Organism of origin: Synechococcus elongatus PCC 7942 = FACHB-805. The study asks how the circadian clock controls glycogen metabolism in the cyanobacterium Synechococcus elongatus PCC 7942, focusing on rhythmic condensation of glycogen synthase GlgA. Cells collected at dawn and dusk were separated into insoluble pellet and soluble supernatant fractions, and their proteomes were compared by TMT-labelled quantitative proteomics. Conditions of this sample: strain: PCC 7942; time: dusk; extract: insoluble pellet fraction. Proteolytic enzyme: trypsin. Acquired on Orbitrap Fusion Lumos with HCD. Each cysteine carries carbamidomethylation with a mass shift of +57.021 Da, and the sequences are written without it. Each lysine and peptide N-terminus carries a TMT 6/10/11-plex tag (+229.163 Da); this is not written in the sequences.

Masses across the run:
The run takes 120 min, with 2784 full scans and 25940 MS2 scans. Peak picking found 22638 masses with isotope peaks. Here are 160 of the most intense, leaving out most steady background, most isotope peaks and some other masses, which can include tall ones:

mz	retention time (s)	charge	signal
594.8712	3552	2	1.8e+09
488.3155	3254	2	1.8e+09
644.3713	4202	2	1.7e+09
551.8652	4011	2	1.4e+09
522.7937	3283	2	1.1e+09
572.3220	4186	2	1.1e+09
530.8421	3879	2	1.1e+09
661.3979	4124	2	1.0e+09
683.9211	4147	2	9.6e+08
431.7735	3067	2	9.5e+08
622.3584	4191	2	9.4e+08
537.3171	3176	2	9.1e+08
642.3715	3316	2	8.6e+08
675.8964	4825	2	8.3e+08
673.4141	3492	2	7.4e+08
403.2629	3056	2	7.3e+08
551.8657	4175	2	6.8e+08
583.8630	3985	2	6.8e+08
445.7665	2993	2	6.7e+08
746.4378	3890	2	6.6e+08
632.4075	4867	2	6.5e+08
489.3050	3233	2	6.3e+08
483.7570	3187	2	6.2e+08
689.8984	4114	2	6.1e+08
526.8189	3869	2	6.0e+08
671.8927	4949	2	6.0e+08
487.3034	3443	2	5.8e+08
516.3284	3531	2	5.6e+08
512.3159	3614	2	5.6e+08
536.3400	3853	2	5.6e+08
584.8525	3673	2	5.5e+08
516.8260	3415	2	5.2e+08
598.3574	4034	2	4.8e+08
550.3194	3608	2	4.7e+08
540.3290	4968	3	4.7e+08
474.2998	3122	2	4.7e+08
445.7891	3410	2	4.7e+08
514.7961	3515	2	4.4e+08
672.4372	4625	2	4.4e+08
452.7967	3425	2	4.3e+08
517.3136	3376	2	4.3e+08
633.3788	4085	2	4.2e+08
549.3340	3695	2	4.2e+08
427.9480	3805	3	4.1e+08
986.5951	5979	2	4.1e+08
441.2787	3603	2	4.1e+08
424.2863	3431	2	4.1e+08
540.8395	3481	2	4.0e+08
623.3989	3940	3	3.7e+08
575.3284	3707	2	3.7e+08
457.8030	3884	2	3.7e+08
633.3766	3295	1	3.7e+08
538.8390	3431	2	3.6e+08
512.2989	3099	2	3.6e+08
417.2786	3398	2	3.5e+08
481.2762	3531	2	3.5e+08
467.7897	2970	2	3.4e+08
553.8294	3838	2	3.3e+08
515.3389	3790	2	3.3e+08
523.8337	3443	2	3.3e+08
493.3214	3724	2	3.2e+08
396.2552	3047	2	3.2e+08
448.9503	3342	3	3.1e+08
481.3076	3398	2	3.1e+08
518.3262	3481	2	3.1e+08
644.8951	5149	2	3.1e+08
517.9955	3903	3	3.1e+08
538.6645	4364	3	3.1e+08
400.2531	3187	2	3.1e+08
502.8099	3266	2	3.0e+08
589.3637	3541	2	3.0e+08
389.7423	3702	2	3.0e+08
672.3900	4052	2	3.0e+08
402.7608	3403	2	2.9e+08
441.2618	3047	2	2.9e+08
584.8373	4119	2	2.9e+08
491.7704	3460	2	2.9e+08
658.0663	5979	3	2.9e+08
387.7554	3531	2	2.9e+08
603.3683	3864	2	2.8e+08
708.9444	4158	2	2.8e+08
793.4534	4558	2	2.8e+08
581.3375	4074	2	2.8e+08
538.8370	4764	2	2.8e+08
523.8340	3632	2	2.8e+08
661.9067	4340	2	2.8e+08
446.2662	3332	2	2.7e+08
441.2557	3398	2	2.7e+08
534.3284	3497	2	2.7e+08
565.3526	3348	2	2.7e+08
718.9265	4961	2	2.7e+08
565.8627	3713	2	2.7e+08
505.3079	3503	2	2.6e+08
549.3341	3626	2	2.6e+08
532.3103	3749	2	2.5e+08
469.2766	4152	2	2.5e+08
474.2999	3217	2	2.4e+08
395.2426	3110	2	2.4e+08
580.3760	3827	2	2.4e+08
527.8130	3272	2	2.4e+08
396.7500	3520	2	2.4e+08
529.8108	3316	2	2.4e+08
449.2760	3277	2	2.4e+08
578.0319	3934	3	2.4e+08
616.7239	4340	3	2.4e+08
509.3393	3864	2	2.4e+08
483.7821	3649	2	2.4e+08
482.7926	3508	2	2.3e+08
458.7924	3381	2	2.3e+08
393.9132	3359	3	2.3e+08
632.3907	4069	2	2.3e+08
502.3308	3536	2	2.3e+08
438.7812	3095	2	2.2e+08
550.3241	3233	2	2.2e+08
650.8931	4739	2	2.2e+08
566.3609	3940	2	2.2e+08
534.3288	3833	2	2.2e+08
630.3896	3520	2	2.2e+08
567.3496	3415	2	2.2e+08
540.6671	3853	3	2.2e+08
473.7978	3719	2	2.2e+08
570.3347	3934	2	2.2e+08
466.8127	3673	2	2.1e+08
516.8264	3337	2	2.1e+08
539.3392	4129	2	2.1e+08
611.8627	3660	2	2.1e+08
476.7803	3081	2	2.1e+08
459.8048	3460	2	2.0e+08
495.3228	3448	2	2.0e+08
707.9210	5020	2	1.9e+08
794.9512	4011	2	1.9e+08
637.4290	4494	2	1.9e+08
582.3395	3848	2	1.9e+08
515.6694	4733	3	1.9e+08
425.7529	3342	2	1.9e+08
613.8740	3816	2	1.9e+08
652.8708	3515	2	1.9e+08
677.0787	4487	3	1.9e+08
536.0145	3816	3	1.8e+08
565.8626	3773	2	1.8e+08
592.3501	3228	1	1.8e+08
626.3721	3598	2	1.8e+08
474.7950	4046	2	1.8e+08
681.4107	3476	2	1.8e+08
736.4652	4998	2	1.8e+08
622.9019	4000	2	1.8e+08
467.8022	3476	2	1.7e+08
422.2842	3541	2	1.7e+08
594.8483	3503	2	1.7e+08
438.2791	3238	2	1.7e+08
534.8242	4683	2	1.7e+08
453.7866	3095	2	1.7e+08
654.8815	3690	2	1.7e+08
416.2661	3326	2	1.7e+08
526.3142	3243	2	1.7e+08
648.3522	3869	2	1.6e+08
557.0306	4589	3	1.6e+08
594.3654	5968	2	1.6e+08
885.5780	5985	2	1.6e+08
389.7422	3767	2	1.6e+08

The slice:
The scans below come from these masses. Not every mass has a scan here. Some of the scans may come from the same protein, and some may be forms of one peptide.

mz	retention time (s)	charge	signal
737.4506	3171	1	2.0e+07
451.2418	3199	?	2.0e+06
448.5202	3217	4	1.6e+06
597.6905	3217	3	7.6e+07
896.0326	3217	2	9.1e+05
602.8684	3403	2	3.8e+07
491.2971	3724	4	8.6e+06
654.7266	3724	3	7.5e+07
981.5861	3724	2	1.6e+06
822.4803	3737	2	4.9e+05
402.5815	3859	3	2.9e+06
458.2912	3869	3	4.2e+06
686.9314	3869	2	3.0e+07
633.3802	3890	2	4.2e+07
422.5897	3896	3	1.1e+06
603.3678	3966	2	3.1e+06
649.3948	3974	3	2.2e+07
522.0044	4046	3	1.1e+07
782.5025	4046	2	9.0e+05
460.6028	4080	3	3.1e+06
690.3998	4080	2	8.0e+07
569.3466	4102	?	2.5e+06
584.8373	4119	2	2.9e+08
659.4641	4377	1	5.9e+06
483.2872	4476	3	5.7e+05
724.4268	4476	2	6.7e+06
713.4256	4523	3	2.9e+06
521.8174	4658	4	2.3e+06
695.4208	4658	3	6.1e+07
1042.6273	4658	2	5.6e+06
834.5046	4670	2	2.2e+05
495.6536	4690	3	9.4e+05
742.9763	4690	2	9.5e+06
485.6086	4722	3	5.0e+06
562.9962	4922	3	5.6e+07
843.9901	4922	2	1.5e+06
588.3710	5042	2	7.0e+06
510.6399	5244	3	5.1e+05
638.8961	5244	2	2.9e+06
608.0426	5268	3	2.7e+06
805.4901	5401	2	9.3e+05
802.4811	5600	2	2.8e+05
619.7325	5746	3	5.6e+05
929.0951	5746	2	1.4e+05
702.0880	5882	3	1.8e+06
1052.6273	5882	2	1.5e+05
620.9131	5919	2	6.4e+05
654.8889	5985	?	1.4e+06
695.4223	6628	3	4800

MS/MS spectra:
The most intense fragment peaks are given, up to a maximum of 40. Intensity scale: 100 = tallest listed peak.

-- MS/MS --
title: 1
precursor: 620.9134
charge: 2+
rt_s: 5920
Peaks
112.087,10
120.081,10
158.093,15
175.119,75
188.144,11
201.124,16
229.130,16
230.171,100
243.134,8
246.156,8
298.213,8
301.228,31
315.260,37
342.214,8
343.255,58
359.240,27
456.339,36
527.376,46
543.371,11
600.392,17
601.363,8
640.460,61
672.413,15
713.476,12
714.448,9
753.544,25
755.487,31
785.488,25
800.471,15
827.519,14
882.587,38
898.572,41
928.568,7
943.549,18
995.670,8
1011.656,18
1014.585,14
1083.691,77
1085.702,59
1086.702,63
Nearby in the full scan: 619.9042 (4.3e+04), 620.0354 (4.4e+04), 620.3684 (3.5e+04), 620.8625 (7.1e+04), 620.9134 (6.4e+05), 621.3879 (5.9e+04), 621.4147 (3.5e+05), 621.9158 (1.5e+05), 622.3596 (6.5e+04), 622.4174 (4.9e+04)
Matched peaks: 175.119 (y1+), 246.156 (y2+), 359.240 (y3+), 601.363 (y5+), 714.448 (y6+), 785.488 (y7+), 898.572 (y8+), 343.255 (b1+), 456.339 (b2+), 527.376 (b3+), 640.460 (b4+), 753.544 (b5+), 882.587 (b6+), 995.670 (b7+), 158.093 (y1-NH3+), 229.130 (y2-NH3+), 342.214 (y3-NH3+), 315.260 (a1+), 243.134 (int IE), 298.213 (int LAL), 112.087 (imm(R-NH3)), 230.171 (tag ion)
Candidates, best first:
1. LLALIELAR (0.99)
Source protein: Transcriptional regulator, BadM/Rrf2 family (Synpcc7942_1465, Q31N74)

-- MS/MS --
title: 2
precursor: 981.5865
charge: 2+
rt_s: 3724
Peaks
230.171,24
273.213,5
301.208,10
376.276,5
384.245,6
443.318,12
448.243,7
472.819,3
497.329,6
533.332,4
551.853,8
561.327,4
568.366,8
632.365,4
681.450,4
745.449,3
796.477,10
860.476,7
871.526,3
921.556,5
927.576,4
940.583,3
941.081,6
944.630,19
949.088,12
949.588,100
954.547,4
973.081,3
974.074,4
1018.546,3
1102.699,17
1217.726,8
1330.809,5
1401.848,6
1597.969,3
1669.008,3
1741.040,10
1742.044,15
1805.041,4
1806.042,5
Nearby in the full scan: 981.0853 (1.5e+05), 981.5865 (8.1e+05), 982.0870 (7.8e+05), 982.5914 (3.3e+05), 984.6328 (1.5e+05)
Matched peaks: 376.276 (y1+), 944.630 (y4+), 1102.699 (y6+), 551.853 (y6++), 1217.726 (y7+), 1330.809 (y8+), 1401.848 (y9+), 301.208 (b1+), 448.243 (b2+), 561.327 (b3+), 632.365 (b4+), 745.449 (b5+), 860.476 (b6+), 1018.546 (b8+), 1597.969 (y11-CH4SO+), 384.245 (b2-CH4SO+), 497.329 (b3-CH4SO+), 568.366 (b4-CH4SO+), 681.450 (b5-CH4SO+), 796.477 (b6-CH4SO+), 954.547 (b8-CH4SO+), 273.213 (a1+), 533.332 (a3+), 949.588 (precursor-CH4SO++), 973.081 (precursor-NH3++), 230.171 (tag ion)
Candidates, best first:
1. AM[Oxidation]IALDGTPNKK (0.99)
Source protein: Enolase (eno, Q31QJ8)

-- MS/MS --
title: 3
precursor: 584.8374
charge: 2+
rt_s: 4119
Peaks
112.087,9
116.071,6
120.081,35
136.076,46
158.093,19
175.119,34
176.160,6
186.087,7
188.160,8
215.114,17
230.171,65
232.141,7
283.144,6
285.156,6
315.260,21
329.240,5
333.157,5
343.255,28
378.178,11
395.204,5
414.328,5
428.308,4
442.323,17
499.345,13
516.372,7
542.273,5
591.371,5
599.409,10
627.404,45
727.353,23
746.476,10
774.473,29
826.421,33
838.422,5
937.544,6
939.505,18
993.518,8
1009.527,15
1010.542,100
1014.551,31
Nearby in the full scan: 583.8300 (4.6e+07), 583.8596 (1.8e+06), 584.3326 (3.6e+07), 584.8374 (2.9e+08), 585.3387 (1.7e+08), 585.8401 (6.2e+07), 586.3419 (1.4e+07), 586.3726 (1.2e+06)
Matched peaks: 175.119 (y1+), 232.141 (y2+), 395.204 (y3+), 542.273 (y4+), 727.353 (y6+), 826.421 (y7+), 343.255 (b1+), 442.323 (b2+), 499.345 (b3+), 627.404 (b4+), 774.473 (b5+), 937.544 (b6+), 158.093 (y1-NH3+), 215.114 (y2-NH3+), 378.178 (y3-NH3+), 315.260 (a1+), 414.328 (a2+), 599.409 (a4+), 746.476 (a5+), 186.087 (int GQ), 285.156 (int VGQ), 333.157 (int GQF), 112.087 (imm(R-NH3)), 120.081 (imm(F)), 136.076 (imm(Y)), 230.171 (tag ion)
Candidates, best first:
1. LVGQFYGR (0.99)
Source protein: Photosystem II extrinsic protein O (psbO, P11472)

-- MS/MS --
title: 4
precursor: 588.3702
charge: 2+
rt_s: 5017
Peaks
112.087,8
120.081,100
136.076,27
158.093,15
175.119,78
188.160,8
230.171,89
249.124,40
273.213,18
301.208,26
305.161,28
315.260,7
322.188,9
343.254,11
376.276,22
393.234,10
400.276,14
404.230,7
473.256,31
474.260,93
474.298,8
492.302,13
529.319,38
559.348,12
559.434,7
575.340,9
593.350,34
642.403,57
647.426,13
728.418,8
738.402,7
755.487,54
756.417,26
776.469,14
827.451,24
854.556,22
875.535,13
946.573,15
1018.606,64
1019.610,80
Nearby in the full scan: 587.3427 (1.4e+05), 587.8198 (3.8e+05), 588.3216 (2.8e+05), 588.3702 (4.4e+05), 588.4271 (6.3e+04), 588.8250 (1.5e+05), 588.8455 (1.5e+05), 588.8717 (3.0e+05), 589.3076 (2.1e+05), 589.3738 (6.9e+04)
Matched peaks: 175.119 (y1+), 322.188 (y2+), 647.426 (y5+), 776.469 (y6+), 875.535 (y7+), 301.208 (b1+), 400.276 (b2+), 529.319 (b3+), 642.403 (b4+), 755.487 (b5+), 854.556 (b6+), 158.093 (y1-NH3+), 305.161 (y2-NH3+), 404.230 (y3-NH3+), 273.213 (a1+), 112.087 (imm(R-NH3)), 120.081 (imm(F)), 230.171 (tag ion)
Candidates, best first:
1. AVELLVFR (0.99)
Source protein: DUF7734 domain-containing protein (Synpcc7942_0363, Q31RC4)

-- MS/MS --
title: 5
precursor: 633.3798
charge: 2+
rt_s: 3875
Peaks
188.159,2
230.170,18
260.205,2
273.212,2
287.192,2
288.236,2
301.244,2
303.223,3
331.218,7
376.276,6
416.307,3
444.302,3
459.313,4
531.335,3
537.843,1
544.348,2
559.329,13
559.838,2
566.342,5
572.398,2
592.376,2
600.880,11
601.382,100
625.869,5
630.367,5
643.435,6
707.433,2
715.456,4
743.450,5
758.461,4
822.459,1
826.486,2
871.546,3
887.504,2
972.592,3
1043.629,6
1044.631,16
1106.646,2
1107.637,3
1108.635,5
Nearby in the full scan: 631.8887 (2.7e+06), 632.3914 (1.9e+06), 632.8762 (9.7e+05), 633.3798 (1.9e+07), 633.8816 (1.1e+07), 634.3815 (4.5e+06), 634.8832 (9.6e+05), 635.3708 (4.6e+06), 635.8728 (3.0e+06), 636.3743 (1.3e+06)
Matched peaks: 376.276 (y1+), 707.433 (y4+), 822.459 (y5+), 331.218 (b1+), 444.302 (b2+), 559.329 (b3+), 630.367 (b4+), 743.450 (b5+), 459.313 (y2-CH4SO+), 572.398 (y3-CH4SO+), 643.435 (y4-CH4SO+), 758.461 (y5-CH4SO+), 871.546 (y6-CH4SO+), 826.486 (b6-CH4SO+), 303.223 (a1+), 416.307 (a2+), 531.335 (a3+), 715.456 (a5+), 601.382 (precursor-CH4SO++), 230.170 (tag ion)
Candidates, best first:
1. TIDALM[Oxidation]K (0.99)
Source protein: Small ribosomal subunit protein uS10 (rpsJ, Q31PV6)

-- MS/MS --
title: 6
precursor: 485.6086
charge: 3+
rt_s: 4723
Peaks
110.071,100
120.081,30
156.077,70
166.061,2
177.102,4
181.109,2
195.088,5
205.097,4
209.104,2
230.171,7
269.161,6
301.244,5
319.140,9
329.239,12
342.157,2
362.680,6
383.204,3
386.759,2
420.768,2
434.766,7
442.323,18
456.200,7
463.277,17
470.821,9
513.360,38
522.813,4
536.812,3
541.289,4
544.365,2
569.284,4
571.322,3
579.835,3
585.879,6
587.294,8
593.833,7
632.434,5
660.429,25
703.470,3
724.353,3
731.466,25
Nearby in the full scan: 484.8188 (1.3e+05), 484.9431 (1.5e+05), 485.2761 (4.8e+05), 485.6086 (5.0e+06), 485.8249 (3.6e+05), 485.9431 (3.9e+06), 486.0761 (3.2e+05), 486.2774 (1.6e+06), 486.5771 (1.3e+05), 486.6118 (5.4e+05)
Matched peaks: 156.077 (y1+), 269.161 (y2+), 383.204 (y3+), 587.294 (y5+), 724.353 (y6+), 362.680 (y6++), 329.239 (b1+), 442.323 (b2+), 513.360 (b3+), 660.429 (b4+), 731.466 (b5+), 434.766 (b6++), 463.277 (b7++), 536.812 (b8++), 593.833 (b9++), 301.244 (a1+), 632.434 (a4+), 703.470 (a5+), 177.102 (int GF-CO), 181.109 (int AH-CO), 195.088 (int HG), 205.097 (int GF), 209.104 (int AH), 319.140 (int GFN), 342.157 (int HGF), 456.200 (int HGFN), 110.071 (imm(H)), 120.081 (imm(F)), 230.171 (tag ion)
Candidates, best first:
1. VLAFAHGFNIH (0.99)
Source protein: Ketol-acid reductoisomerase (NADP(+)) (ilvC, Q31MY7)

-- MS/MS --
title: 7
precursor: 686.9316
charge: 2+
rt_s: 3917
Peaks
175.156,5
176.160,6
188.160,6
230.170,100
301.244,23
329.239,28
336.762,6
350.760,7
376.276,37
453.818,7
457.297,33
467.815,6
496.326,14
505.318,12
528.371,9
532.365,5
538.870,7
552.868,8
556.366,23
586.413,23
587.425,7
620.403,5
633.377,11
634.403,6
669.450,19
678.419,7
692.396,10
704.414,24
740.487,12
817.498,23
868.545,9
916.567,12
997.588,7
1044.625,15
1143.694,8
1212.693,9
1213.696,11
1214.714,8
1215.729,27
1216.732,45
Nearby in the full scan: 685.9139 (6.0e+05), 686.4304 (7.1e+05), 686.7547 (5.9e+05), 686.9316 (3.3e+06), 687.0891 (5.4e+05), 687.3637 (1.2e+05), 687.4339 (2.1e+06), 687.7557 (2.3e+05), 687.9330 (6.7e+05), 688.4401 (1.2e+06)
Matched peaks: 376.276 (y1+), 505.318 (y2+), 633.377 (y3+), 704.414 (y4+), 817.498 (y5+), 916.567 (y6+), 1044.625 (y7+), 329.239 (b1+), 457.297 (b2+), 556.366 (b3+), 669.450 (b4+), 740.487 (b5+), 868.545 (b6+), 997.588 (b7+), 301.244 (a1+), 528.371 (a3+), 678.419 (precursor-NH3++), 230.170 (tag ion)
Candidates, best first:
1. VQVLAQEK (0.99)
Source protein: ATPase (Synpcc7942_0260, Q31RM7)

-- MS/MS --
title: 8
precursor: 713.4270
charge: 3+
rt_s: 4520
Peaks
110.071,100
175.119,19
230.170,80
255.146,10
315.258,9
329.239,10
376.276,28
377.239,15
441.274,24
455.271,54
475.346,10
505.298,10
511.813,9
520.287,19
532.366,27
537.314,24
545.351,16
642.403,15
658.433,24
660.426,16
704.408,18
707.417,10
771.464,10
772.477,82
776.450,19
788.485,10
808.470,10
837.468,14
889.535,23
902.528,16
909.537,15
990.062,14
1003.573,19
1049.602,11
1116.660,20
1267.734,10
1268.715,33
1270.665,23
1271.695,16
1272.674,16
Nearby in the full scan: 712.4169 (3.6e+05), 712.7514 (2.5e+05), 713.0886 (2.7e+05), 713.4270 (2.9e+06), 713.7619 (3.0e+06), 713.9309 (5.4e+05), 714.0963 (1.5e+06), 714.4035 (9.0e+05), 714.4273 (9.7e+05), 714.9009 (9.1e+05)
Matched peaks: 376.276 (y1+), 475.346 (y2+), 532.366 (y3+), 660.426 (y4+), 788.485 (y5+), 902.528 (y6+), 1003.573 (y7+), 1116.660 (y8+), 545.351 (b3+), 658.433 (b4+), 772.477 (b5+), 909.537 (b6+), 455.271 (b6++), 511.813 (b7++), 771.464 (y5-NH3+), 110.071 (imm(H)), 230.170 (tag ion)
Candidates, best first:
1. TTLLNHILTNQQGVK (0.99)
Source protein: CobW C-terminal domain-containing protein (Synpcc7942_0956, Q31PN3)
Likely interfering peptide: FQLTGIPPAPR, charge 2, m/z 713.42; its peaks: 175.119 (y1+), 505.298 (b2+), 537.314 (y5+), 707.417 (y7+), 776.450 (b5+), 808.470 (y8+), 889.535 (b6+), 1049.602 (y10+)

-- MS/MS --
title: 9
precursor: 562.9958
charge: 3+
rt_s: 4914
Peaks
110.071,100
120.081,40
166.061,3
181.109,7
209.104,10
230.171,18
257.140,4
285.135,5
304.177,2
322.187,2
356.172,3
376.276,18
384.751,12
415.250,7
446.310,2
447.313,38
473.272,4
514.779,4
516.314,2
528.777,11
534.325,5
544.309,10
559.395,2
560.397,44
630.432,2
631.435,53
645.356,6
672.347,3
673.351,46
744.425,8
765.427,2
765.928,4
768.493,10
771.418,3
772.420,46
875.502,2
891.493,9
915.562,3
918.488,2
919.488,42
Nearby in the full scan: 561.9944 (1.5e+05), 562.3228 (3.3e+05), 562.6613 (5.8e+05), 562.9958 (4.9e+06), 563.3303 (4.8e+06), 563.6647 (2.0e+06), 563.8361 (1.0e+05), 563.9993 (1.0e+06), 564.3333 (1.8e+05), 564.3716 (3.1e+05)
Matched peaks: 376.276 (y1+), 447.313 (y2+), 560.397 (y3+), 631.435 (y4+), 768.493 (y5+), 384.751 (y5++), 915.562 (y6+), 473.272 (b2+), 544.309 (b3+), 673.351 (b4+), 772.420 (b5+), 919.488 (b6+), 528.777 (b7++), 516.314 (a3+), 645.356 (a4+), 744.425 (a5+), 891.493 (a6+), 181.109 (int HA-CO), 209.104 (int HA), 257.140 (int FH-CO), 285.135 (int FH), 322.187 (int HAL), 356.172 (int FHA), 110.071 (imm(H)), 120.081 (imm(F)), 230.171 (tag ion)
Candidates, best first:
1. WGAEVFHALAK (0.99)
Source protein: Enolase (eno, Q31QJ8)

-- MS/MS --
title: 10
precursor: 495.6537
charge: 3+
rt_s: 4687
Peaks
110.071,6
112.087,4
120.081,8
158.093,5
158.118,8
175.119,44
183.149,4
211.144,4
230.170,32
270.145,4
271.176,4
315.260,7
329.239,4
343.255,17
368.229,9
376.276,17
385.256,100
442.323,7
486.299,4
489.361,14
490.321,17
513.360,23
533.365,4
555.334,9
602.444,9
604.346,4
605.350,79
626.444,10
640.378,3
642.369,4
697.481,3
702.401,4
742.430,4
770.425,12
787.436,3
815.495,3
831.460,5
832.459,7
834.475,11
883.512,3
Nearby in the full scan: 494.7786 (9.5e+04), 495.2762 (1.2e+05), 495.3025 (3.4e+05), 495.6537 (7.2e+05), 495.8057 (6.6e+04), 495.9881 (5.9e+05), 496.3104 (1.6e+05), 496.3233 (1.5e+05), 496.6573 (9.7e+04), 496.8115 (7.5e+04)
Matched peaks: 376.276 (y1+), 489.361 (y2+), 602.444 (y3+), 343.255 (b1+), 555.334 (b3+), 642.369 (b4+), 770.425 (b5+), 883.512 (b6+), 315.260 (a1+), 742.430 (a5+), 230.170 (tag ion)
Candidates, best first:
1. LPDSQILLK (0.99)
Source protein: Transposase (Synpcc7942_0395, Q31R92)

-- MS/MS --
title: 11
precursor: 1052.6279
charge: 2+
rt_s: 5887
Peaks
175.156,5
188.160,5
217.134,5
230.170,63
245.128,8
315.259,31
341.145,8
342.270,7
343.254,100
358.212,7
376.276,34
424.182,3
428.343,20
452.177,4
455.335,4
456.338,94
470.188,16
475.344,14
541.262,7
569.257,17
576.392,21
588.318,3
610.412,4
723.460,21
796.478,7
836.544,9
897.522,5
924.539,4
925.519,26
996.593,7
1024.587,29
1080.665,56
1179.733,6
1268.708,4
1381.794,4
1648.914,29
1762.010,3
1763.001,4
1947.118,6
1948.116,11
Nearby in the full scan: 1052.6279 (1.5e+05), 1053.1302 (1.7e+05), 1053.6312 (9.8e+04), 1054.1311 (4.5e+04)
Matched peaks: 376.276 (y1+), 475.344 (y2+), 576.392 (y3+), 723.460 (y4+), 836.544 (y5+), 1080.665 (y7+), 1179.733 (y8+), 1648.914 (y13+), 1762.010 (y14+), 343.254 (b1+), 456.338 (b2+), 610.412 (b4+), 796.478 (b6+), 925.519 (b7+), 1024.587 (b8+), 1268.708 (b10+), 1381.794 (b11+), 315.259 (a1+), 428.343 (a2+), 897.522 (a7+), 996.593 (a8+), 217.134 (int PF-CO), 245.128 (int PF), 341.145 (int PGGE), 358.212 (int PFL), 470.188 (int PGGEE), 569.257 (int PGGEEV), 230.170 (tag ion), 1763.001 (y14+ 13C)
Candidates, best first:
1. LLPGGEEVPFLFTVK (0.99)
Source protein: Photosystem II extrinsic protein O (psbO, P11472)

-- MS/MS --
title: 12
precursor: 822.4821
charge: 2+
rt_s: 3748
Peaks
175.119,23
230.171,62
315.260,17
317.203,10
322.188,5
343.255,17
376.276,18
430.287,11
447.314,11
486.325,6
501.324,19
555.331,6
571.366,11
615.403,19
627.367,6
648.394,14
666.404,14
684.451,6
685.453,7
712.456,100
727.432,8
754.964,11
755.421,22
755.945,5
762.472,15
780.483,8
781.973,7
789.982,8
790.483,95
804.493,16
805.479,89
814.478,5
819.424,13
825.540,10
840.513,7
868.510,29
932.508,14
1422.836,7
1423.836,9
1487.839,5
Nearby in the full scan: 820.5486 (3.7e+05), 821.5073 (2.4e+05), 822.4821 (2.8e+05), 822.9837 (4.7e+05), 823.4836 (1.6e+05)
Matched peaks: 376.276 (y1+), 447.314 (y2+), 615.403 (y4+), 712.456 (y5+), 825.540 (y6+), 343.255 (b1+), 819.424 (b5+), 932.508 (b6+), 430.287 (y2-NH3+), 501.324 (y3-NH3+), 627.367 (b4-CH4SO+), 755.421 (b5-CH4SO+), 868.510 (b6-CH4SO+), 315.260 (a1+), 790.483 (precursor-CH4SO++), 230.171 (tag ion)
Candidates, best first:
1. LM[Oxidation]NSQLPPAAK (0.99)
Source protein: ATPase (Synpcc7942_0260, Q31RM7)

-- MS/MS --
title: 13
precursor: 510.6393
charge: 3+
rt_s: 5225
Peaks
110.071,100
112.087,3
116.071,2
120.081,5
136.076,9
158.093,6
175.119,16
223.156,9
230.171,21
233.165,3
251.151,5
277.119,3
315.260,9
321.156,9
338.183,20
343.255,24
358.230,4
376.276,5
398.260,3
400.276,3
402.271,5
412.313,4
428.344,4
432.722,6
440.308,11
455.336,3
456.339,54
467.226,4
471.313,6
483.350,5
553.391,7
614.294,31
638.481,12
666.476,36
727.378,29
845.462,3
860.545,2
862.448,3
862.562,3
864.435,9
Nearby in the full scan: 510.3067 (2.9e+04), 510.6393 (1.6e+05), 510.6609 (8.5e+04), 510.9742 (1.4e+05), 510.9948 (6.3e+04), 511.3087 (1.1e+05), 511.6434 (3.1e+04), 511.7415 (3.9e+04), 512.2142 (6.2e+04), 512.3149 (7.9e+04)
Matched peaks: 175.119 (y1+), 338.183 (y2+), 467.226 (y3+), 614.294 (y4+), 727.378 (y5+), 864.435 (y6+), 432.722 (y6++), 343.255 (b1+), 456.339 (b2+), 553.391 (b3+), 666.476 (b4+), 402.271 (b5++), 158.093 (y1-NH3+), 321.156 (y2-NH3+), 315.260 (a1+), 428.344 (a2+), 638.481 (a4+), 223.156 (int LH-CO), 251.151 (int LH), 277.119 (int FE), 110.071 (imm(H)), 112.087 (imm(R-NH3)), 120.081 (imm(F)), 136.076 (imm(Y)), 230.171 (tag ion)
Candidates, best first:
1. LLPLHIFEYR (0.99)
Source protein: Peptidase S16, lon-like (Synpcc7942_0882, Q31PV7)

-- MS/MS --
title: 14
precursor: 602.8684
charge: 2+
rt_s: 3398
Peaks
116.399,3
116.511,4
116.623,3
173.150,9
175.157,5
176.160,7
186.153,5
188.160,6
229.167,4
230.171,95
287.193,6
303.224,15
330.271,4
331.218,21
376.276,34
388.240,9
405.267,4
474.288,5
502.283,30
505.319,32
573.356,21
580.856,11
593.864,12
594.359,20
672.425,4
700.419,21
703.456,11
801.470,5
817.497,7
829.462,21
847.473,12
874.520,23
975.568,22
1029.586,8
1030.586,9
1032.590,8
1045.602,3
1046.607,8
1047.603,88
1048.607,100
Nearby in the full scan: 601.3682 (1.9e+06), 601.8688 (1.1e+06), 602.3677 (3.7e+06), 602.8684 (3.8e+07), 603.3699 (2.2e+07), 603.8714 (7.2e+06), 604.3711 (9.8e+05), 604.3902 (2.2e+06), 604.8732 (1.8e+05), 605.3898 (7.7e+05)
Matched peaks: 376.276 (y1+), 505.319 (y2+), 703.456 (y4+), 817.497 (y5+), 874.520 (y6+), 331.218 (b1+), 388.240 (b2+), 502.283 (b3+), 700.419 (b5+), 829.462 (b6+), 303.224 (a1+), 474.288 (a3+), 672.425 (a5+), 801.470 (a6+), 593.864 (precursor-H2O++), 594.359 (precursor-NH3++), 230.171 (tag ion)
Candidates, best first:
1. TGNVVEK (0.99)
Source protein: Elongation factor P (efp, Q54760)

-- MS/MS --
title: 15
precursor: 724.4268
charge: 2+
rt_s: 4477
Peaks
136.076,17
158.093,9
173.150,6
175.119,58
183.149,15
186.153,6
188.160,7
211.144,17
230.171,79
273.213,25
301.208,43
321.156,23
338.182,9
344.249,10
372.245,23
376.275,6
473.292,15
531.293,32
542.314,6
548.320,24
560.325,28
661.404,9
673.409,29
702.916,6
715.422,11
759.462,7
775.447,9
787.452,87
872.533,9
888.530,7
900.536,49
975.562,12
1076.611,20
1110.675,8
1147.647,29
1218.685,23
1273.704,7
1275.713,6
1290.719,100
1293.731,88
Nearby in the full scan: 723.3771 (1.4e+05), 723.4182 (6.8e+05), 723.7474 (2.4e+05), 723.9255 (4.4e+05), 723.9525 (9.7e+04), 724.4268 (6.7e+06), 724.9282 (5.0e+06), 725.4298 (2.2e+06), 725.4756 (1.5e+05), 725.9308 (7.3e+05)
Matched peaks: 175.119 (y1+), 338.182 (y2+), 548.320 (y4+), 661.404 (y5+), 775.447 (y6+), 888.530 (y7+), 975.562 (y8+), 1076.611 (y9+), 1147.647 (y10+), 301.208 (b1+), 372.245 (b2+), 473.292 (b3+), 560.325 (b4+), 673.409 (b5+), 787.452 (b6+), 900.536 (b7+), 1110.675 (b9+), 158.093 (y1-NH3+), 321.156 (y2-NH3+), 531.293 (y4-NH3+), 542.314 (b4-H2O+), 273.213 (a1+), 344.249 (a2+), 759.462 (a6+), 872.533 (a7+), 715.422 (precursor-H2O++), 183.149 (int LP-CO), 211.144 (int LP), 136.076 (imm(Y)), 230.171 (tag ion)
Candidates, best first:
1. AATSLNLPLYR (0.99)
Source protein: Enolase (eno, Q31QJ8)

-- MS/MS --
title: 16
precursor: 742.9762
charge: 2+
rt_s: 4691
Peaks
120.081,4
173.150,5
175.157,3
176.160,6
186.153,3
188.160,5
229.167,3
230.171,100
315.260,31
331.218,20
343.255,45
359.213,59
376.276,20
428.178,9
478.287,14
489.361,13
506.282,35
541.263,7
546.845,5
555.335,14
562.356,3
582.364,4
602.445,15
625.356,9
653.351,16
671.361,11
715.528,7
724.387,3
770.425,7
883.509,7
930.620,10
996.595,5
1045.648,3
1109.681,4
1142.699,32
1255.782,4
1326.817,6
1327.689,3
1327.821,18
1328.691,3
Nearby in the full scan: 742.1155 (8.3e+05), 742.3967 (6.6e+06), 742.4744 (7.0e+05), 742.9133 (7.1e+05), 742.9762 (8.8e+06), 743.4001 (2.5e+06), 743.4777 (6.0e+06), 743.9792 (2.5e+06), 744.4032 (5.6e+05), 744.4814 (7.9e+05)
Same neutral mass as scan 10, at another charge and at about the same time. Shared peaks include scan 10's b1+, b3+, b5+, b6+, y1+, y2+ and y3+.
Matched peaks: 376.276 (y1+), 489.361 (y2+), 602.445 (y3+), 715.528 (y4+), 930.620 (y6+), 1045.648 (y7+), 1142.699 (y8+), 343.255 (b1+), 555.335 (b3+), 770.425 (b5+), 883.509 (b6+), 996.595 (b7+), 1109.681 (b8+), 315.260 (a1+), 428.178 (int PDSQ), 541.263 (int PDSQI), 230.171 (tag ion)
Candidates, best first:
1. LPDSQILLK (0.99)
Source protein: Transposase (Synpcc7942_0395, Q31R92)

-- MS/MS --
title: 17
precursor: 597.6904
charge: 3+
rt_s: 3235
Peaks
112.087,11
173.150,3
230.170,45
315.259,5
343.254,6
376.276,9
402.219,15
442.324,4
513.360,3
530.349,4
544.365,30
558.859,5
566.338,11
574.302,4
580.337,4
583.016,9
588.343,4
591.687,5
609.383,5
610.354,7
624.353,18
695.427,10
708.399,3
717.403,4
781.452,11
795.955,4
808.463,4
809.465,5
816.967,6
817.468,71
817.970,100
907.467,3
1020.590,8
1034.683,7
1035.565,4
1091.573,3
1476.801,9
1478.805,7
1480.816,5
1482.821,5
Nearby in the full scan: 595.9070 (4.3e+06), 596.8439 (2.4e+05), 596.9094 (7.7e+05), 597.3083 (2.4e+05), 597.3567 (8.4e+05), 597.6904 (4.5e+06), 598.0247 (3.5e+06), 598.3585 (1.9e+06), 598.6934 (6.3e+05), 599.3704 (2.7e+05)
Matched peaks: 376.276 (y1+), 544.365 (y3+), 530.349 (y6++), 558.859 (y7++), 609.383 (y8++), 695.427 (y10++), 402.219 (b2+), 574.302 (b4+), 624.353 (b9++), 708.399 (b11++), 591.687 (precursor-H2O+++), 230.170 (tag ion)
Candidates, best first:
1. GDTATGGTKPAK (0.99)
Source protein: Elongation factor P (efp, Q54760)

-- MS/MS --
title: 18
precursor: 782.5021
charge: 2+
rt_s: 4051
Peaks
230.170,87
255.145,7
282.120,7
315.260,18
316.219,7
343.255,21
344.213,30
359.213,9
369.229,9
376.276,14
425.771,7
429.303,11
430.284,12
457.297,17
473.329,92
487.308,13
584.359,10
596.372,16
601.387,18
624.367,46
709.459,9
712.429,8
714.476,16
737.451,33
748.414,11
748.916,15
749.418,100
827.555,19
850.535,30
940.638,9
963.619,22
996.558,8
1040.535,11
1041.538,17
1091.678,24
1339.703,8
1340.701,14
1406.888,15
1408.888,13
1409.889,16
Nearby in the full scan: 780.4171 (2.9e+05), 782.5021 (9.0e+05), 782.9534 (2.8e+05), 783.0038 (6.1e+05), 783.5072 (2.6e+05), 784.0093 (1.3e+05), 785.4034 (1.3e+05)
Matched peaks: 376.276 (y1+), 473.329 (y2+), 601.387 (y3+), 714.476 (y4+), 827.555 (y5+), 940.638 (y6+), 343.255 (b1+), 430.284 (b2+), 487.308 (b3+), 624.367 (b4+), 737.451 (b5+), 369.229 (b5++), 850.535 (b6+), 425.771 (b6++), 963.619 (b7+), 1091.678 (b8+), 584.359 (y3-NH3+), 315.260 (a1+), 596.372 (a4+), 709.459 (a5+), 282.120 (int SGH), 230.170 (tag ion)
Candidates, best first:
1. ISGHILLQPK (0.99)
Source protein: Photosystem II extrinsic protein V (psbV, Q31LM9)

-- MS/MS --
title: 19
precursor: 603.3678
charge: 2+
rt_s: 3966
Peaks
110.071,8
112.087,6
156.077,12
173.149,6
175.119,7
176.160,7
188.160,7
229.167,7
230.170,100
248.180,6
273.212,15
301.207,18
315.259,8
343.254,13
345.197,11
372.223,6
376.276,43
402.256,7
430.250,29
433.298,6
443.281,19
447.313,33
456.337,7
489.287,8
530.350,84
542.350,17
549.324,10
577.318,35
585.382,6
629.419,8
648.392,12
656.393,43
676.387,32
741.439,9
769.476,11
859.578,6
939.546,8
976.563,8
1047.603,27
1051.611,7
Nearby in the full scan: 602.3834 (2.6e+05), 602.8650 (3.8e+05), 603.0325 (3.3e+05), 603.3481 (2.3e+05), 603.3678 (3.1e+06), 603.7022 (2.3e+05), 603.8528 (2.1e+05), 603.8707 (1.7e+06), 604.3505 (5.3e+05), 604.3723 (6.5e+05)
Matched peaks: 376.276 (y1+), 433.298 (y2+), 530.350 (y3+), 629.419 (y4+), 301.207 (b1+), 430.250 (b2+), 577.318 (b3+), 676.387 (b4+), 273.212 (a1+), 402.256 (a2+), 549.324 (a3+), 648.392 (a4+), 230.170 (tag ion)
Candidates, best first:
1. AEFVPGK (0.99)
Source protein: Photosystem II extrinsic protein O (psbO, P11472)

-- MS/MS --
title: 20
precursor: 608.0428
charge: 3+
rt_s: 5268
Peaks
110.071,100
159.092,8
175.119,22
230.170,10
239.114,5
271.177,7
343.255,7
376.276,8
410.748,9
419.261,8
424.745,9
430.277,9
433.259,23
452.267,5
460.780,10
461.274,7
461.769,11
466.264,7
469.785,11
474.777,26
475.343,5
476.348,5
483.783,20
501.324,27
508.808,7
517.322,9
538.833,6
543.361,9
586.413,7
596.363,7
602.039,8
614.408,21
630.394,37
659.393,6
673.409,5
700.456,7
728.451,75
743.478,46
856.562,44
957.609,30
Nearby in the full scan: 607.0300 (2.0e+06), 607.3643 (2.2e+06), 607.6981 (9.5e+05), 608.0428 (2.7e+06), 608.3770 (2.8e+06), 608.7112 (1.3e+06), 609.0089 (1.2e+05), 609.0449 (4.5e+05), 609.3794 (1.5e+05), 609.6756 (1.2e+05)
Matched peaks: 175.119 (y1+), 430.277 (y4+), 543.361 (y5+), 630.394 (y6+), 743.478 (y7+), 856.562 (y8+), 957.609 (y9+), 343.255 (b1+), 501.324 (b3+), 614.408 (b4+), 728.451 (b5+), 433.259 (b6++), 483.783 (b7++), 271.177 (y2-NH3+), 538.833 (y10-H2O++), 424.745 (b6-NH3++), 474.777 (b7-H2O++), 586.413 (a4+), 700.456 (a5+), 602.039 (precursor-H2O+++), 239.114 (int HT), 110.071 (imm(H)), 230.170 (tag ion)
Candidates, best first:
1. LGTINHTLLSIAALR (0.99)
Source protein: ATP-dependent dethiobiotin synthetase BioD (bioD, Q31SA7)

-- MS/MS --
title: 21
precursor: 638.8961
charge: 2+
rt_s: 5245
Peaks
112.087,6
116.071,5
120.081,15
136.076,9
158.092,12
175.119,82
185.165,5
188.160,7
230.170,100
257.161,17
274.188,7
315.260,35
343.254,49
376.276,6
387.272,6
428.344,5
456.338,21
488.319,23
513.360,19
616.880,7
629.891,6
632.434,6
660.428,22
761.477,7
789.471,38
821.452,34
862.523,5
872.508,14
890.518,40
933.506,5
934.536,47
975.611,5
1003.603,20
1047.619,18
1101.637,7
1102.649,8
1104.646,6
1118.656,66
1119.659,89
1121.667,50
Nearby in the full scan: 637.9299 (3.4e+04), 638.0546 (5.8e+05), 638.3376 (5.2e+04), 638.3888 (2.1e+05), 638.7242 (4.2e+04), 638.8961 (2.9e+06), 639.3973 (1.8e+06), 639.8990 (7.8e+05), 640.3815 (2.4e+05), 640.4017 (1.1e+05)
Matched peaks: 175.119 (y1+), 274.188 (y2+), 387.272 (y3+), 488.319 (y4+), 821.452 (y7+), 934.536 (y8+), 343.254 (b1+), 456.338 (b2+), 513.360 (b3+), 660.428 (b4+), 789.471 (b5+), 890.518 (b6+), 1003.603 (b7+), 158.092 (y1-NH3+), 257.161 (y2-NH3+), 872.508 (b6-H2O+), 315.260 (a1+), 428.344 (a2+), 632.434 (a4+), 761.477 (a5+), 862.523 (a6+), 975.611 (a7+), 629.891 (precursor-H2O++), 112.087 (imm(R-NH3)), 120.081 (imm(F)), 230.170 (tag ion)
Candidates, best first:
1. LLGFETLVR (0.99)
Source protein: Diguanylate cyclase/phosphodiesterase with PAS/PAC sensor(S) (Synpcc7942_1716, Q31MH3)

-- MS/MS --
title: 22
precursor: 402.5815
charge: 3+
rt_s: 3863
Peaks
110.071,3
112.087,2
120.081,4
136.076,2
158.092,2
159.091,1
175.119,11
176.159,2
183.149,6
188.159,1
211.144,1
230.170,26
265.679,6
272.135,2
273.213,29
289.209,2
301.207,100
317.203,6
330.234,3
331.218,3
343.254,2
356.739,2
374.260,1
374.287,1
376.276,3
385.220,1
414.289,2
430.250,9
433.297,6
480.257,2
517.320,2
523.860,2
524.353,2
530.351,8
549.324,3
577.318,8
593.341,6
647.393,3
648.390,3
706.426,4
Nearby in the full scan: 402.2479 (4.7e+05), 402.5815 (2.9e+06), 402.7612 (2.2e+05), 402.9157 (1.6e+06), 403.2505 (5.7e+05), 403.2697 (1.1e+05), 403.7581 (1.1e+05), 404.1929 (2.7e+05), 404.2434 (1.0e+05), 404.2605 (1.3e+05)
Same neutral mass as scan 19, in a different charge state, but 2 min earlier. The peaks in common include that scan's b1+, b2+, b3+, y1+, y2+ and y3+.
Matched peaks: 376.276 (y1+), 433.297 (y2+), 530.351 (y3+), 265.679 (y3++), 301.207 (b1+), 430.250 (b2+), 577.318 (b3+), 273.213 (a1+), 549.324 (a3+), 120.081 (imm(F)), 230.170 (tag ion)
Candidates, best first:
1. AEFVPGK (0.99)
Source protein: Photosystem II extrinsic protein O (psbO, P11472)

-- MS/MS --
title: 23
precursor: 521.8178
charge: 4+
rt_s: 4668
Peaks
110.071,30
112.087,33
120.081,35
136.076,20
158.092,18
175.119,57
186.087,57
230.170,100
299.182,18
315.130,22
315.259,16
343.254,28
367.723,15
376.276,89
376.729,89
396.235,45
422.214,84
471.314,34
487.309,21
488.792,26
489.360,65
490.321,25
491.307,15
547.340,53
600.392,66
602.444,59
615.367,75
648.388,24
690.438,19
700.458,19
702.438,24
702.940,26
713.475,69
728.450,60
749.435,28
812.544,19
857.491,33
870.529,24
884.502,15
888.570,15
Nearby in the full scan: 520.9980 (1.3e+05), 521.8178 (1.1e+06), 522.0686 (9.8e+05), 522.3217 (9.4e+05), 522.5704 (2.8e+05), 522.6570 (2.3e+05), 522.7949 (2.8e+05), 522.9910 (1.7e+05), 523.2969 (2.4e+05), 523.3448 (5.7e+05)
Matched peaks: 376.276 (y1+), 489.360 (y2+), 602.444 (y3+), 343.254 (b1+), 471.314 (b2+), 615.367 (b4+), 728.450 (b5+), 857.491 (b6+), 315.259 (a1+), 700.458 (a5+), 315.130 (int EQG), 230.170 (tag ion)
Candidates, best first:
1. LQSGIEQGVGNAVLIK (0.99)
Source protein: Enolase (eno, Q31QJ8)

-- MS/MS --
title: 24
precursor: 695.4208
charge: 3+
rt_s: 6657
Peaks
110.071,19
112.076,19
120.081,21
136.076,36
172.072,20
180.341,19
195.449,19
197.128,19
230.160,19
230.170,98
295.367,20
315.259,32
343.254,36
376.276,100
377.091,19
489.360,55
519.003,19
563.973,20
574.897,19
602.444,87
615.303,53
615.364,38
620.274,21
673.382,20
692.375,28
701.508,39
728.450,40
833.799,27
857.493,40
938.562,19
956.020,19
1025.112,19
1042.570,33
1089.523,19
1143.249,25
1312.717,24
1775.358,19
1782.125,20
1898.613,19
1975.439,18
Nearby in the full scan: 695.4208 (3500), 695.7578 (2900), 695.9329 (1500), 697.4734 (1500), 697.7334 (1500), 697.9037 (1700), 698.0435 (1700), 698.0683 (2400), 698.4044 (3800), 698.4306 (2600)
Same neutral mass as scan 23, at another charge, but 33 min later. Recurring here: that scan's b1+, b4+, b5+, b6+, y1+, y2+ and y3+.
Matched peaks: 376.276 (y1+), 489.360 (y2+), 602.444 (y3+), 701.508 (y4+), 343.254 (b1+), 615.364 (b4+), 728.450 (b5+), 857.493 (b6+), 1042.570 (b8+), 1312.717 (b11+), 315.259 (a1+), 172.072 (int GN), 230.170 (tag ion)
Candidates, best first:
1. LQSGIEQGVGNAVLIK (0.99)
Source protein: Enolase (eno, Q31QJ8)

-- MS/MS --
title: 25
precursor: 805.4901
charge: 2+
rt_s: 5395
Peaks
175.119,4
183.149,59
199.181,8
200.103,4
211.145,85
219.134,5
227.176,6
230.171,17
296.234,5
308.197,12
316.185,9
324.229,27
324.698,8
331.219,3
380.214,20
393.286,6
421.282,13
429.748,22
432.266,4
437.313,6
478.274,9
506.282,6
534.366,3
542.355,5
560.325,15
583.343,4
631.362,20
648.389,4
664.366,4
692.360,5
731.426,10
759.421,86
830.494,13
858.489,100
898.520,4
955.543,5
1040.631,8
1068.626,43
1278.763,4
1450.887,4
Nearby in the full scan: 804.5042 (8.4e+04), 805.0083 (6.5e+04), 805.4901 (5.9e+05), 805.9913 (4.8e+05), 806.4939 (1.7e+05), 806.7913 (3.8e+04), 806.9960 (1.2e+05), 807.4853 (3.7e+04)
Matched peaks: 219.134 (y2+), 542.355 (y5+), 331.219 (b1+), 432.266 (b2+), 560.325 (b3+), 631.362 (b4+), 759.421 (b5+), 858.489 (b6+), 955.543 (b7+), 1068.626 (b8+), 1278.763 (b10+), 731.426 (a5+), 830.494 (a6+), 1040.631 (a8+), 183.149 (int PL-CO), 199.181 (int LI-CO), 200.103 (int QA), 211.145 (int PL), 227.176 (int LI), 308.197 (int PLP), 324.229 (int LPL), 421.282 (int PLPL), 437.313 (int LPLI), 534.366 (int PLPLI), 230.171 (tag ion)
Candidates, best first:
1. TTQAQVPLPLILS (0.99)
Source protein: CobW C-terminal domain-containing protein (Synpcc7942_0956, Q31PN3)

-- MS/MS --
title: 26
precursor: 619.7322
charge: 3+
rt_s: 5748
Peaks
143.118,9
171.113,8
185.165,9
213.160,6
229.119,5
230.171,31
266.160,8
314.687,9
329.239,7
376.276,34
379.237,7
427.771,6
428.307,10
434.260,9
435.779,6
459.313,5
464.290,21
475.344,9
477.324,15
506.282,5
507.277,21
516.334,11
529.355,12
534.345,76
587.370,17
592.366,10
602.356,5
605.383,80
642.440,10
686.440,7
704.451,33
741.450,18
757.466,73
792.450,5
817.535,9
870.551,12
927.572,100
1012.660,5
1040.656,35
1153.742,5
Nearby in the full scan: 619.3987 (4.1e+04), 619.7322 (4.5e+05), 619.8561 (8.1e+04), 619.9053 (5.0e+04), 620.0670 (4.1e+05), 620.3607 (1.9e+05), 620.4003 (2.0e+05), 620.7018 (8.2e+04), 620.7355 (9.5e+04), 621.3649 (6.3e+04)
Matched peaks: 376.276 (y1+), 477.324 (y2+), 534.345 (y3+), 605.383 (y4+), 704.451 (y5+), 817.535 (y6+), 329.239 (b1+), 428.307 (b2+), 529.355 (b3+), 642.440 (b4+), 757.466 (b5+), 870.551 (b6+), 927.572 (b7+), 1040.656 (b8+), 1153.742 (b9+), 459.313 (y2-H2O+), 516.334 (y3-H2O+), 587.370 (y4-H2O+), 686.440 (y5-H2O+), 1012.660 (a8+), 143.118 (int IG-CO), 171.113 (int IG), 185.165 (int LV-CO), 213.160 (int LV), 229.119 (int LD), 230.171 (tag ion)
Candidates, best first:
1. VVTLDIGLLVAGTK (0.99)
Source protein: ATPase (Synpcc7942_0260, Q31RM7)

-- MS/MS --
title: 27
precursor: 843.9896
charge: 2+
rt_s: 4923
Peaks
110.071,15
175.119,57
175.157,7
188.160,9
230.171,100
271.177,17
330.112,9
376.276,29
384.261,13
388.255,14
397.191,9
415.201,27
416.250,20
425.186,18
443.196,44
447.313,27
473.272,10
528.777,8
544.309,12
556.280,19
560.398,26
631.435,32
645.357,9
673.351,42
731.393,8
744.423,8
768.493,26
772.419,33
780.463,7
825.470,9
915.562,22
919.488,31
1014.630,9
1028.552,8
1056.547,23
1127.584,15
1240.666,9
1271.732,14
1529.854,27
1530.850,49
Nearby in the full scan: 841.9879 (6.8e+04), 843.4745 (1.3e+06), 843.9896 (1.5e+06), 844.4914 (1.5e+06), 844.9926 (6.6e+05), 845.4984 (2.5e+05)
The same neutral mass as scan 9, at another charge and at about the same time. Shared peaks include scan 9's b6+, b7++, y1+, y2+, y3+, y4+, y5+ and y6+.
Matched peaks: 376.276 (y1+), 447.313 (y2+), 560.398 (y3+), 631.435 (y4+), 768.493 (y5+), 915.562 (y6+), 1014.630 (y7+), 1271.732 (y10+), 416.250 (b1+), 473.272 (b2+), 544.309 (b3+), 673.351 (b4+), 772.419 (b5+), 919.488 (b6+), 1056.547 (b7+), 528.777 (b7++), 1127.584 (b8+), 1240.666 (b9+), 388.255 (a1+), 645.357 (a4+), 744.423 (a5+), 1028.552 (a7+), 110.071 (imm(H)), 230.171 (tag ion)
Candidates, best first:
1. WGAEVFHALAK (0.99)
Source protein: Enolase (eno, Q31QJ8)

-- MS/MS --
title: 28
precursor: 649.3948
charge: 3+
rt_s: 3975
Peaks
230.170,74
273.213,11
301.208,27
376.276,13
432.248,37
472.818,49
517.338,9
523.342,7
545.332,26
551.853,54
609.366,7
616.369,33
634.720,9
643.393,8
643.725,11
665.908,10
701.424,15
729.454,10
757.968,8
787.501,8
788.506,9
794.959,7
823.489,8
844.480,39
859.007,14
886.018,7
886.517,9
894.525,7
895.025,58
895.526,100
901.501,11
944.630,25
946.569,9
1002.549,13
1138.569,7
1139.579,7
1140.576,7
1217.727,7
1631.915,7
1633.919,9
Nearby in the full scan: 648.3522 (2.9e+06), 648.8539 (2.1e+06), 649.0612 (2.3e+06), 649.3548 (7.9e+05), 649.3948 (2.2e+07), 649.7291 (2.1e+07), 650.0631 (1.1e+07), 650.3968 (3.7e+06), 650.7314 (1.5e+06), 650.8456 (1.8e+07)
Against scan 2, the neutral mass is about 16.00 Da lighter. Recurring here: that scan's b1+, y1+, y4+, y6++ and y7+. Shifted by that mass: that scan's b2+ to 432.248, b3+ to 545.332, b4+ to 616.369, b5+ to 729.454, b6+ to 844.480.
Matched peaks: 376.276 (y1+), 944.630 (y4+), 472.818 (y4++), 523.342 (y5++), 551.853 (y6++), 1217.727 (y7+), 609.366 (y7++), 665.908 (y8++), 701.424 (y9++), 757.968 (y10++), 823.489 (y11++), 301.208 (b1+), 432.248 (b2+), 545.332 (b3+), 616.369 (b4+), 729.454 (b5+), 844.480 (b6+), 901.501 (b7+), 1002.549 (b8+), 273.213 (a1+), 517.338 (a3+), 643.393 (precursor-H2O+++), 643.725 (precursor-NH3+++), 230.170 (tag ion)
Candidates, best first:
1. AMIALDGTPNKK (0.99)
Source protein: Enolase (eno, Q31QJ8)

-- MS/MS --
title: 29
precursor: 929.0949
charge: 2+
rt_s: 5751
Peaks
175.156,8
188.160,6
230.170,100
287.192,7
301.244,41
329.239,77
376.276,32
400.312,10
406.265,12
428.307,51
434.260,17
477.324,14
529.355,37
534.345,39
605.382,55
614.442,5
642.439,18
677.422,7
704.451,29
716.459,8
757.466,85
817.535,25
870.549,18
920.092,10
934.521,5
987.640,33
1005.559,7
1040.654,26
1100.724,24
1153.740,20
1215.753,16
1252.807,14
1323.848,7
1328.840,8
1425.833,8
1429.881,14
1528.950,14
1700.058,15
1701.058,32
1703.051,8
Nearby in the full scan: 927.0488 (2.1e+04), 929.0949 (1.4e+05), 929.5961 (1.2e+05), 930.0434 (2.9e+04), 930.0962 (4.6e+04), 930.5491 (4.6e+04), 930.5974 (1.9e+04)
Same neutral mass as scan 26, at another charge and at about the same time. Shared peaks include that scan's b8+, b9+, y1+, y2+, y3+, y4+, y5+ and y6+.
Matched peaks: 376.276 (y1+), 477.324 (y2+), 534.345 (y3+), 605.382 (y4+), 704.451 (y5+), 817.535 (y6+), 987.640 (y8+), 1100.724 (y9+), 1215.753 (y10+), 1328.840 (y11+), 1429.881 (y12+), 1528.950 (y13+), 329.239 (b1+), 428.307 (b2+), 529.355 (b3+), 642.439 (b4+), 757.466 (b5+), 870.549 (b6+), 1040.654 (b8+), 1153.740 (b9+), 1252.807 (b10+), 1323.848 (b11+), 301.244 (a1+), 400.312 (a2+), 614.442 (a4+), 920.092 (precursor-H2O++), 230.170 (tag ion)
Candidates, best first:
1. VVTLDIGLLVAGTK (0.99)
Source protein: ATPase (Synpcc7942_0260, Q31RM7)
Likely interfering peptide: GFPPILAAADAMVK, charge 2, m/z 930.05; its peaks: 434.260 (b2+), 677.422 (y4+), 934.521 (y7+), 1005.559 (y8+), 1425.833 (y12+)

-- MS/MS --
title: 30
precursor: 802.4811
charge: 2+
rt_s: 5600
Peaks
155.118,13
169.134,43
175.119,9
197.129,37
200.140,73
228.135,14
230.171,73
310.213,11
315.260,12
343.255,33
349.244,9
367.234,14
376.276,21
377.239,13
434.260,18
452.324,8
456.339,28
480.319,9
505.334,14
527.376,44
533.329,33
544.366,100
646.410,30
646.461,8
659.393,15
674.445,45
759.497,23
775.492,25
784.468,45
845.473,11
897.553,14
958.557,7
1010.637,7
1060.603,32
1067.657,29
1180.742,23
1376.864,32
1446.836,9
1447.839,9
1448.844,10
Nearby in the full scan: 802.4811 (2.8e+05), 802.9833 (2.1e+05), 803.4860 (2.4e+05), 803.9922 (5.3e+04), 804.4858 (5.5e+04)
Matched peaks: 376.276 (y1+), 544.366 (y3+), 659.393 (y4+), 845.473 (y5+), 958.557 (y6+), 377.239 (b1+), 434.260 (b2+), 533.329 (b3+), 646.410 (b4+), 759.497 (b5+), 1060.603 (b7+), 349.244 (a1+), 505.334 (a3+), 230.171 (tag ion)
Candidates, best first:
1. FGVLLWDPAK (0.99)
Source protein: Peptidase S16, lon-like (Synpcc7942_0882, Q31PV7)

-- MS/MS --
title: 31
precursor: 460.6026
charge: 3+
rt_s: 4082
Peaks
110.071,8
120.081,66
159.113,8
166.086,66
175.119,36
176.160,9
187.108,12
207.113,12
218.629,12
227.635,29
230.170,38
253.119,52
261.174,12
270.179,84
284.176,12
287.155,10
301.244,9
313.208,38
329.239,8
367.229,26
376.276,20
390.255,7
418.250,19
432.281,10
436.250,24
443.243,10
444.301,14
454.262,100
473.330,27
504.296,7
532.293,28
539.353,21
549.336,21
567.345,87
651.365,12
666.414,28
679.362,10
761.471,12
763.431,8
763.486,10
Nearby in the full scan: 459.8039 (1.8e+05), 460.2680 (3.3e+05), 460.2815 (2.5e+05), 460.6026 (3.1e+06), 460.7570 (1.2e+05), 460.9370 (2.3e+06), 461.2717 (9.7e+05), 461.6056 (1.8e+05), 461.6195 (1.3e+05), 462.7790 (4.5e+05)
Matched peaks: 376.276 (y1+), 473.330 (y2+), 418.250 (b2+), 532.293 (b3+), 679.362 (b4+), 390.255 (a2+), 504.296 (a3+), 651.365 (a4+), 120.081 (imm(F)), 230.170 (tag ion)
Candidates, best first:
1. TSNFLDPK (0.99)
Source protein: Photosystem II extrinsic protein O (psbO, P11472)

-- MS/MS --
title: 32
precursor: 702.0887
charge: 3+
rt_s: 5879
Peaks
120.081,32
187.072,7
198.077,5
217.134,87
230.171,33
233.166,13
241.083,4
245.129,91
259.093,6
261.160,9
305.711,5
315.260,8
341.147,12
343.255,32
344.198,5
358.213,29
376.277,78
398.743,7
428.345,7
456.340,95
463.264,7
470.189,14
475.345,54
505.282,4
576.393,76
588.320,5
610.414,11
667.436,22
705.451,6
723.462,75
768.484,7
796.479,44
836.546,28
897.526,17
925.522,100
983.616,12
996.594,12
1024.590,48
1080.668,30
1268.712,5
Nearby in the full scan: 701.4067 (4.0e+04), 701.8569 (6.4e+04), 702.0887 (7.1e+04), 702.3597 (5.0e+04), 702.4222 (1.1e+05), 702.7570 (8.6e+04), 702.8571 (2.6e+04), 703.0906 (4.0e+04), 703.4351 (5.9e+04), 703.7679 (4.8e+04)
The same neutral mass as scan 11, in a different charge state and at about the same time. Shared peaks include that scan's b8+, b10+, y1+, y2+, y3+, y4+, y5+ and y7+.
Matched peaks: 376.277 (y1+), 475.345 (y2+), 576.393 (y3+), 723.462 (y4+), 836.546 (y5+), 983.616 (y6+), 1080.668 (y7+), 343.255 (b1+), 456.340 (b2+), 610.414 (b4+), 667.436 (b5+), 796.479 (b6+), 925.522 (b7+), 1024.590 (b8+), 1268.712 (b10+), 705.451 (y4-H2O+), 315.260 (a1+), 428.345 (a2+), 768.484 (a6+), 897.526 (a7+), 996.594 (a8+), 187.072 (int GE), 217.134 (int PF-CO), 233.166 (int FL-CO), 241.083 (int EE-H2O), 245.129 (int PF), 259.093 (int EE), 261.160 (int FL), 341.147 (int PGGE), 344.198 (int VPF), 358.213 (int PFL), 470.189 (int PGGEE), 505.282 (int PFLF), 120.081 (imm(F)), 230.171 (tag ion)
Candidates, best first:
1. LLPGGEEVPFLFTVK (0.99)
Source protein: Photosystem II extrinsic protein O (psbO, P11472)

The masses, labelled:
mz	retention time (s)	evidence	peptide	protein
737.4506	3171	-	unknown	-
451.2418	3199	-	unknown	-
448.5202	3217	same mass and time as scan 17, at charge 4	GDTATGGTKPAK	efp
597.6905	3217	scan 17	GDTATGGTKPAK	efp
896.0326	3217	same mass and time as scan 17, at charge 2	GDTATGGTKPAK	efp
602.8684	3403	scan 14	TGNVVEK	efp
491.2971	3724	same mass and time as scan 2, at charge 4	AM[Oxidation]IALDGTPNKK	eno
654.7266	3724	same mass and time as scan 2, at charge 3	AM[Oxidation]IALDGTPNKK	eno
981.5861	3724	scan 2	AM[Oxidation]IALDGTPNKK	eno
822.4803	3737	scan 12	LM[Oxidation]NSQLPPAAK	ATPase (Q31RM7)
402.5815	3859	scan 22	AEFVPGK	psbO
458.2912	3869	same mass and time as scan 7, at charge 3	VQVLAQEK	ATPase (Q31RM7)
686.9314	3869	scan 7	VQVLAQEK	ATPase (Q31RM7)
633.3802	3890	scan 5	TIDALM[Oxidation]K	rpsJ
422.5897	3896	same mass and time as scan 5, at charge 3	TIDALM[Oxidation]K	rpsJ
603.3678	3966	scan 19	AEFVPGK	psbO
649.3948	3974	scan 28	AMIALDGTPNKK	eno
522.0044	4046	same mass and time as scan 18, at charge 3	ISGHILLQPK	psbV
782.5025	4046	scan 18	ISGHILLQPK	psbV
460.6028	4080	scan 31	TSNFLDPK	psbO
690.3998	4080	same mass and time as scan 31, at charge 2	TSNFLDPK	psbO
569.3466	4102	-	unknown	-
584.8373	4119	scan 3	LVGQFYGR	psbO
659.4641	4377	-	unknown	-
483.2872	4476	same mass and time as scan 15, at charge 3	AATSLNLPLYR	eno
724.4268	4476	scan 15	AATSLNLPLYR	eno
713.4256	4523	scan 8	TTLLNHILTNQQGVK	CobW C-terminal domain-containing protein (Q31PN3)
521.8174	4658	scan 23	LQSGIEQGVGNAVLIK	eno
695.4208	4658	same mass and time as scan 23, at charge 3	LQSGIEQGVGNAVLIK	eno
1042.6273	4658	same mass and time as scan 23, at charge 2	LQSGIEQGVGNAVLIK	eno
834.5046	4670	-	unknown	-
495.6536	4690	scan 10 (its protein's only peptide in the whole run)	LPDSQILLK	Transposase (Q31R92) (rests on one peptide)
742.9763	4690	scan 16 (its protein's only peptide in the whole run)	LPDSQILLK	Transposase (Q31R92) (rests on one peptide)
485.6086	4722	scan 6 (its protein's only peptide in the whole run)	VLAFAHGFNIH	ilvC (rests on one peptide)
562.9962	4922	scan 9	WGAEVFHALAK	eno
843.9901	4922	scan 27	WGAEVFHALAK	eno
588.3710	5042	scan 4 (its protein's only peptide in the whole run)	AVELLVFR	DUF7734 domain-containing protein (Q31RC4) (rests on one peptide)
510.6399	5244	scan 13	LLPLHIFEYR	Peptidase S16, lon-like (Q31PV7)
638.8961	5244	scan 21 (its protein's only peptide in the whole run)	LLGFETLVR	Diguanylate cyclase/phosphodiesterase with PAS/PAC sensor(S) (Q31MH3) (rests on one peptide)
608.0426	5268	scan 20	LGTINHTLLSIAALR	bioD
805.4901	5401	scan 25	TTQAQVPLPLILS	CobW C-terminal domain-containing protein (Q31PN3)
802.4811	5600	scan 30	FGVLLWDPAK	Peptidase S16, lon-like (Q31PV7)
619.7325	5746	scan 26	VVTLDIGLLVAGTK	ATPase (Q31RM7)
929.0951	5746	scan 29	VVTLDIGLLVAGTK	ATPase (Q31RM7)
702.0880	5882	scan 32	LLPGGEEVPFLFTVK	psbO
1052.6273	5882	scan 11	LLPGGEEVPFLFTVK	psbO
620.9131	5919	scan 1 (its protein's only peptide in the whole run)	LLALIELAR	Transcriptional regulator, BadM/Rrf2 family (Q31N74) (rests on one peptide)
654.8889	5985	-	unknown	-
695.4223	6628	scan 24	LQSGIEQGVGNAVLIK	eno

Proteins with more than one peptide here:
- Scans 2, 9, 15, 23, 24, 27 and 28: 4 peptides of Enolase (eno, Q31QJ8). These scans cover residues 97-108, 126-136, 185-195 and 324-339 of its 430 residues.
- Scans 3, 11, 19, 22, 31 and 32: 4 peptides of Photosystem II extrinsic protein O (psbO, P11472). These scans cover residues 91-97, 137-151, 181-188 and 264-271 of its 277 residues.
- Scans 7, 12, 26 and 29: 3 peptides of ATPase (Synpcc7942_0260, Q31RM7). These scans cover residues 238-251, 403-413 and 808-815 of its 824 residues.
- Scans 8 and 25: 2 peptides of CobW C-terminal domain-containing protein (Synpcc7942_0956, Q31PN3). These scans cover residues 33-47 and 197-209 of its 380 residues.
- Scans 13 and 30: 2 peptides of Peptidase S16, lon-like (Synpcc7942_0882, Q31PV7). These scans cover residues 26-35 and 50-59 of its 218 residues.
- Scans 14 and 17: 2 peptides of Elongation factor P (efp, Q54760). These scans cover residues 46-52 and 142-153 of its 185 residues.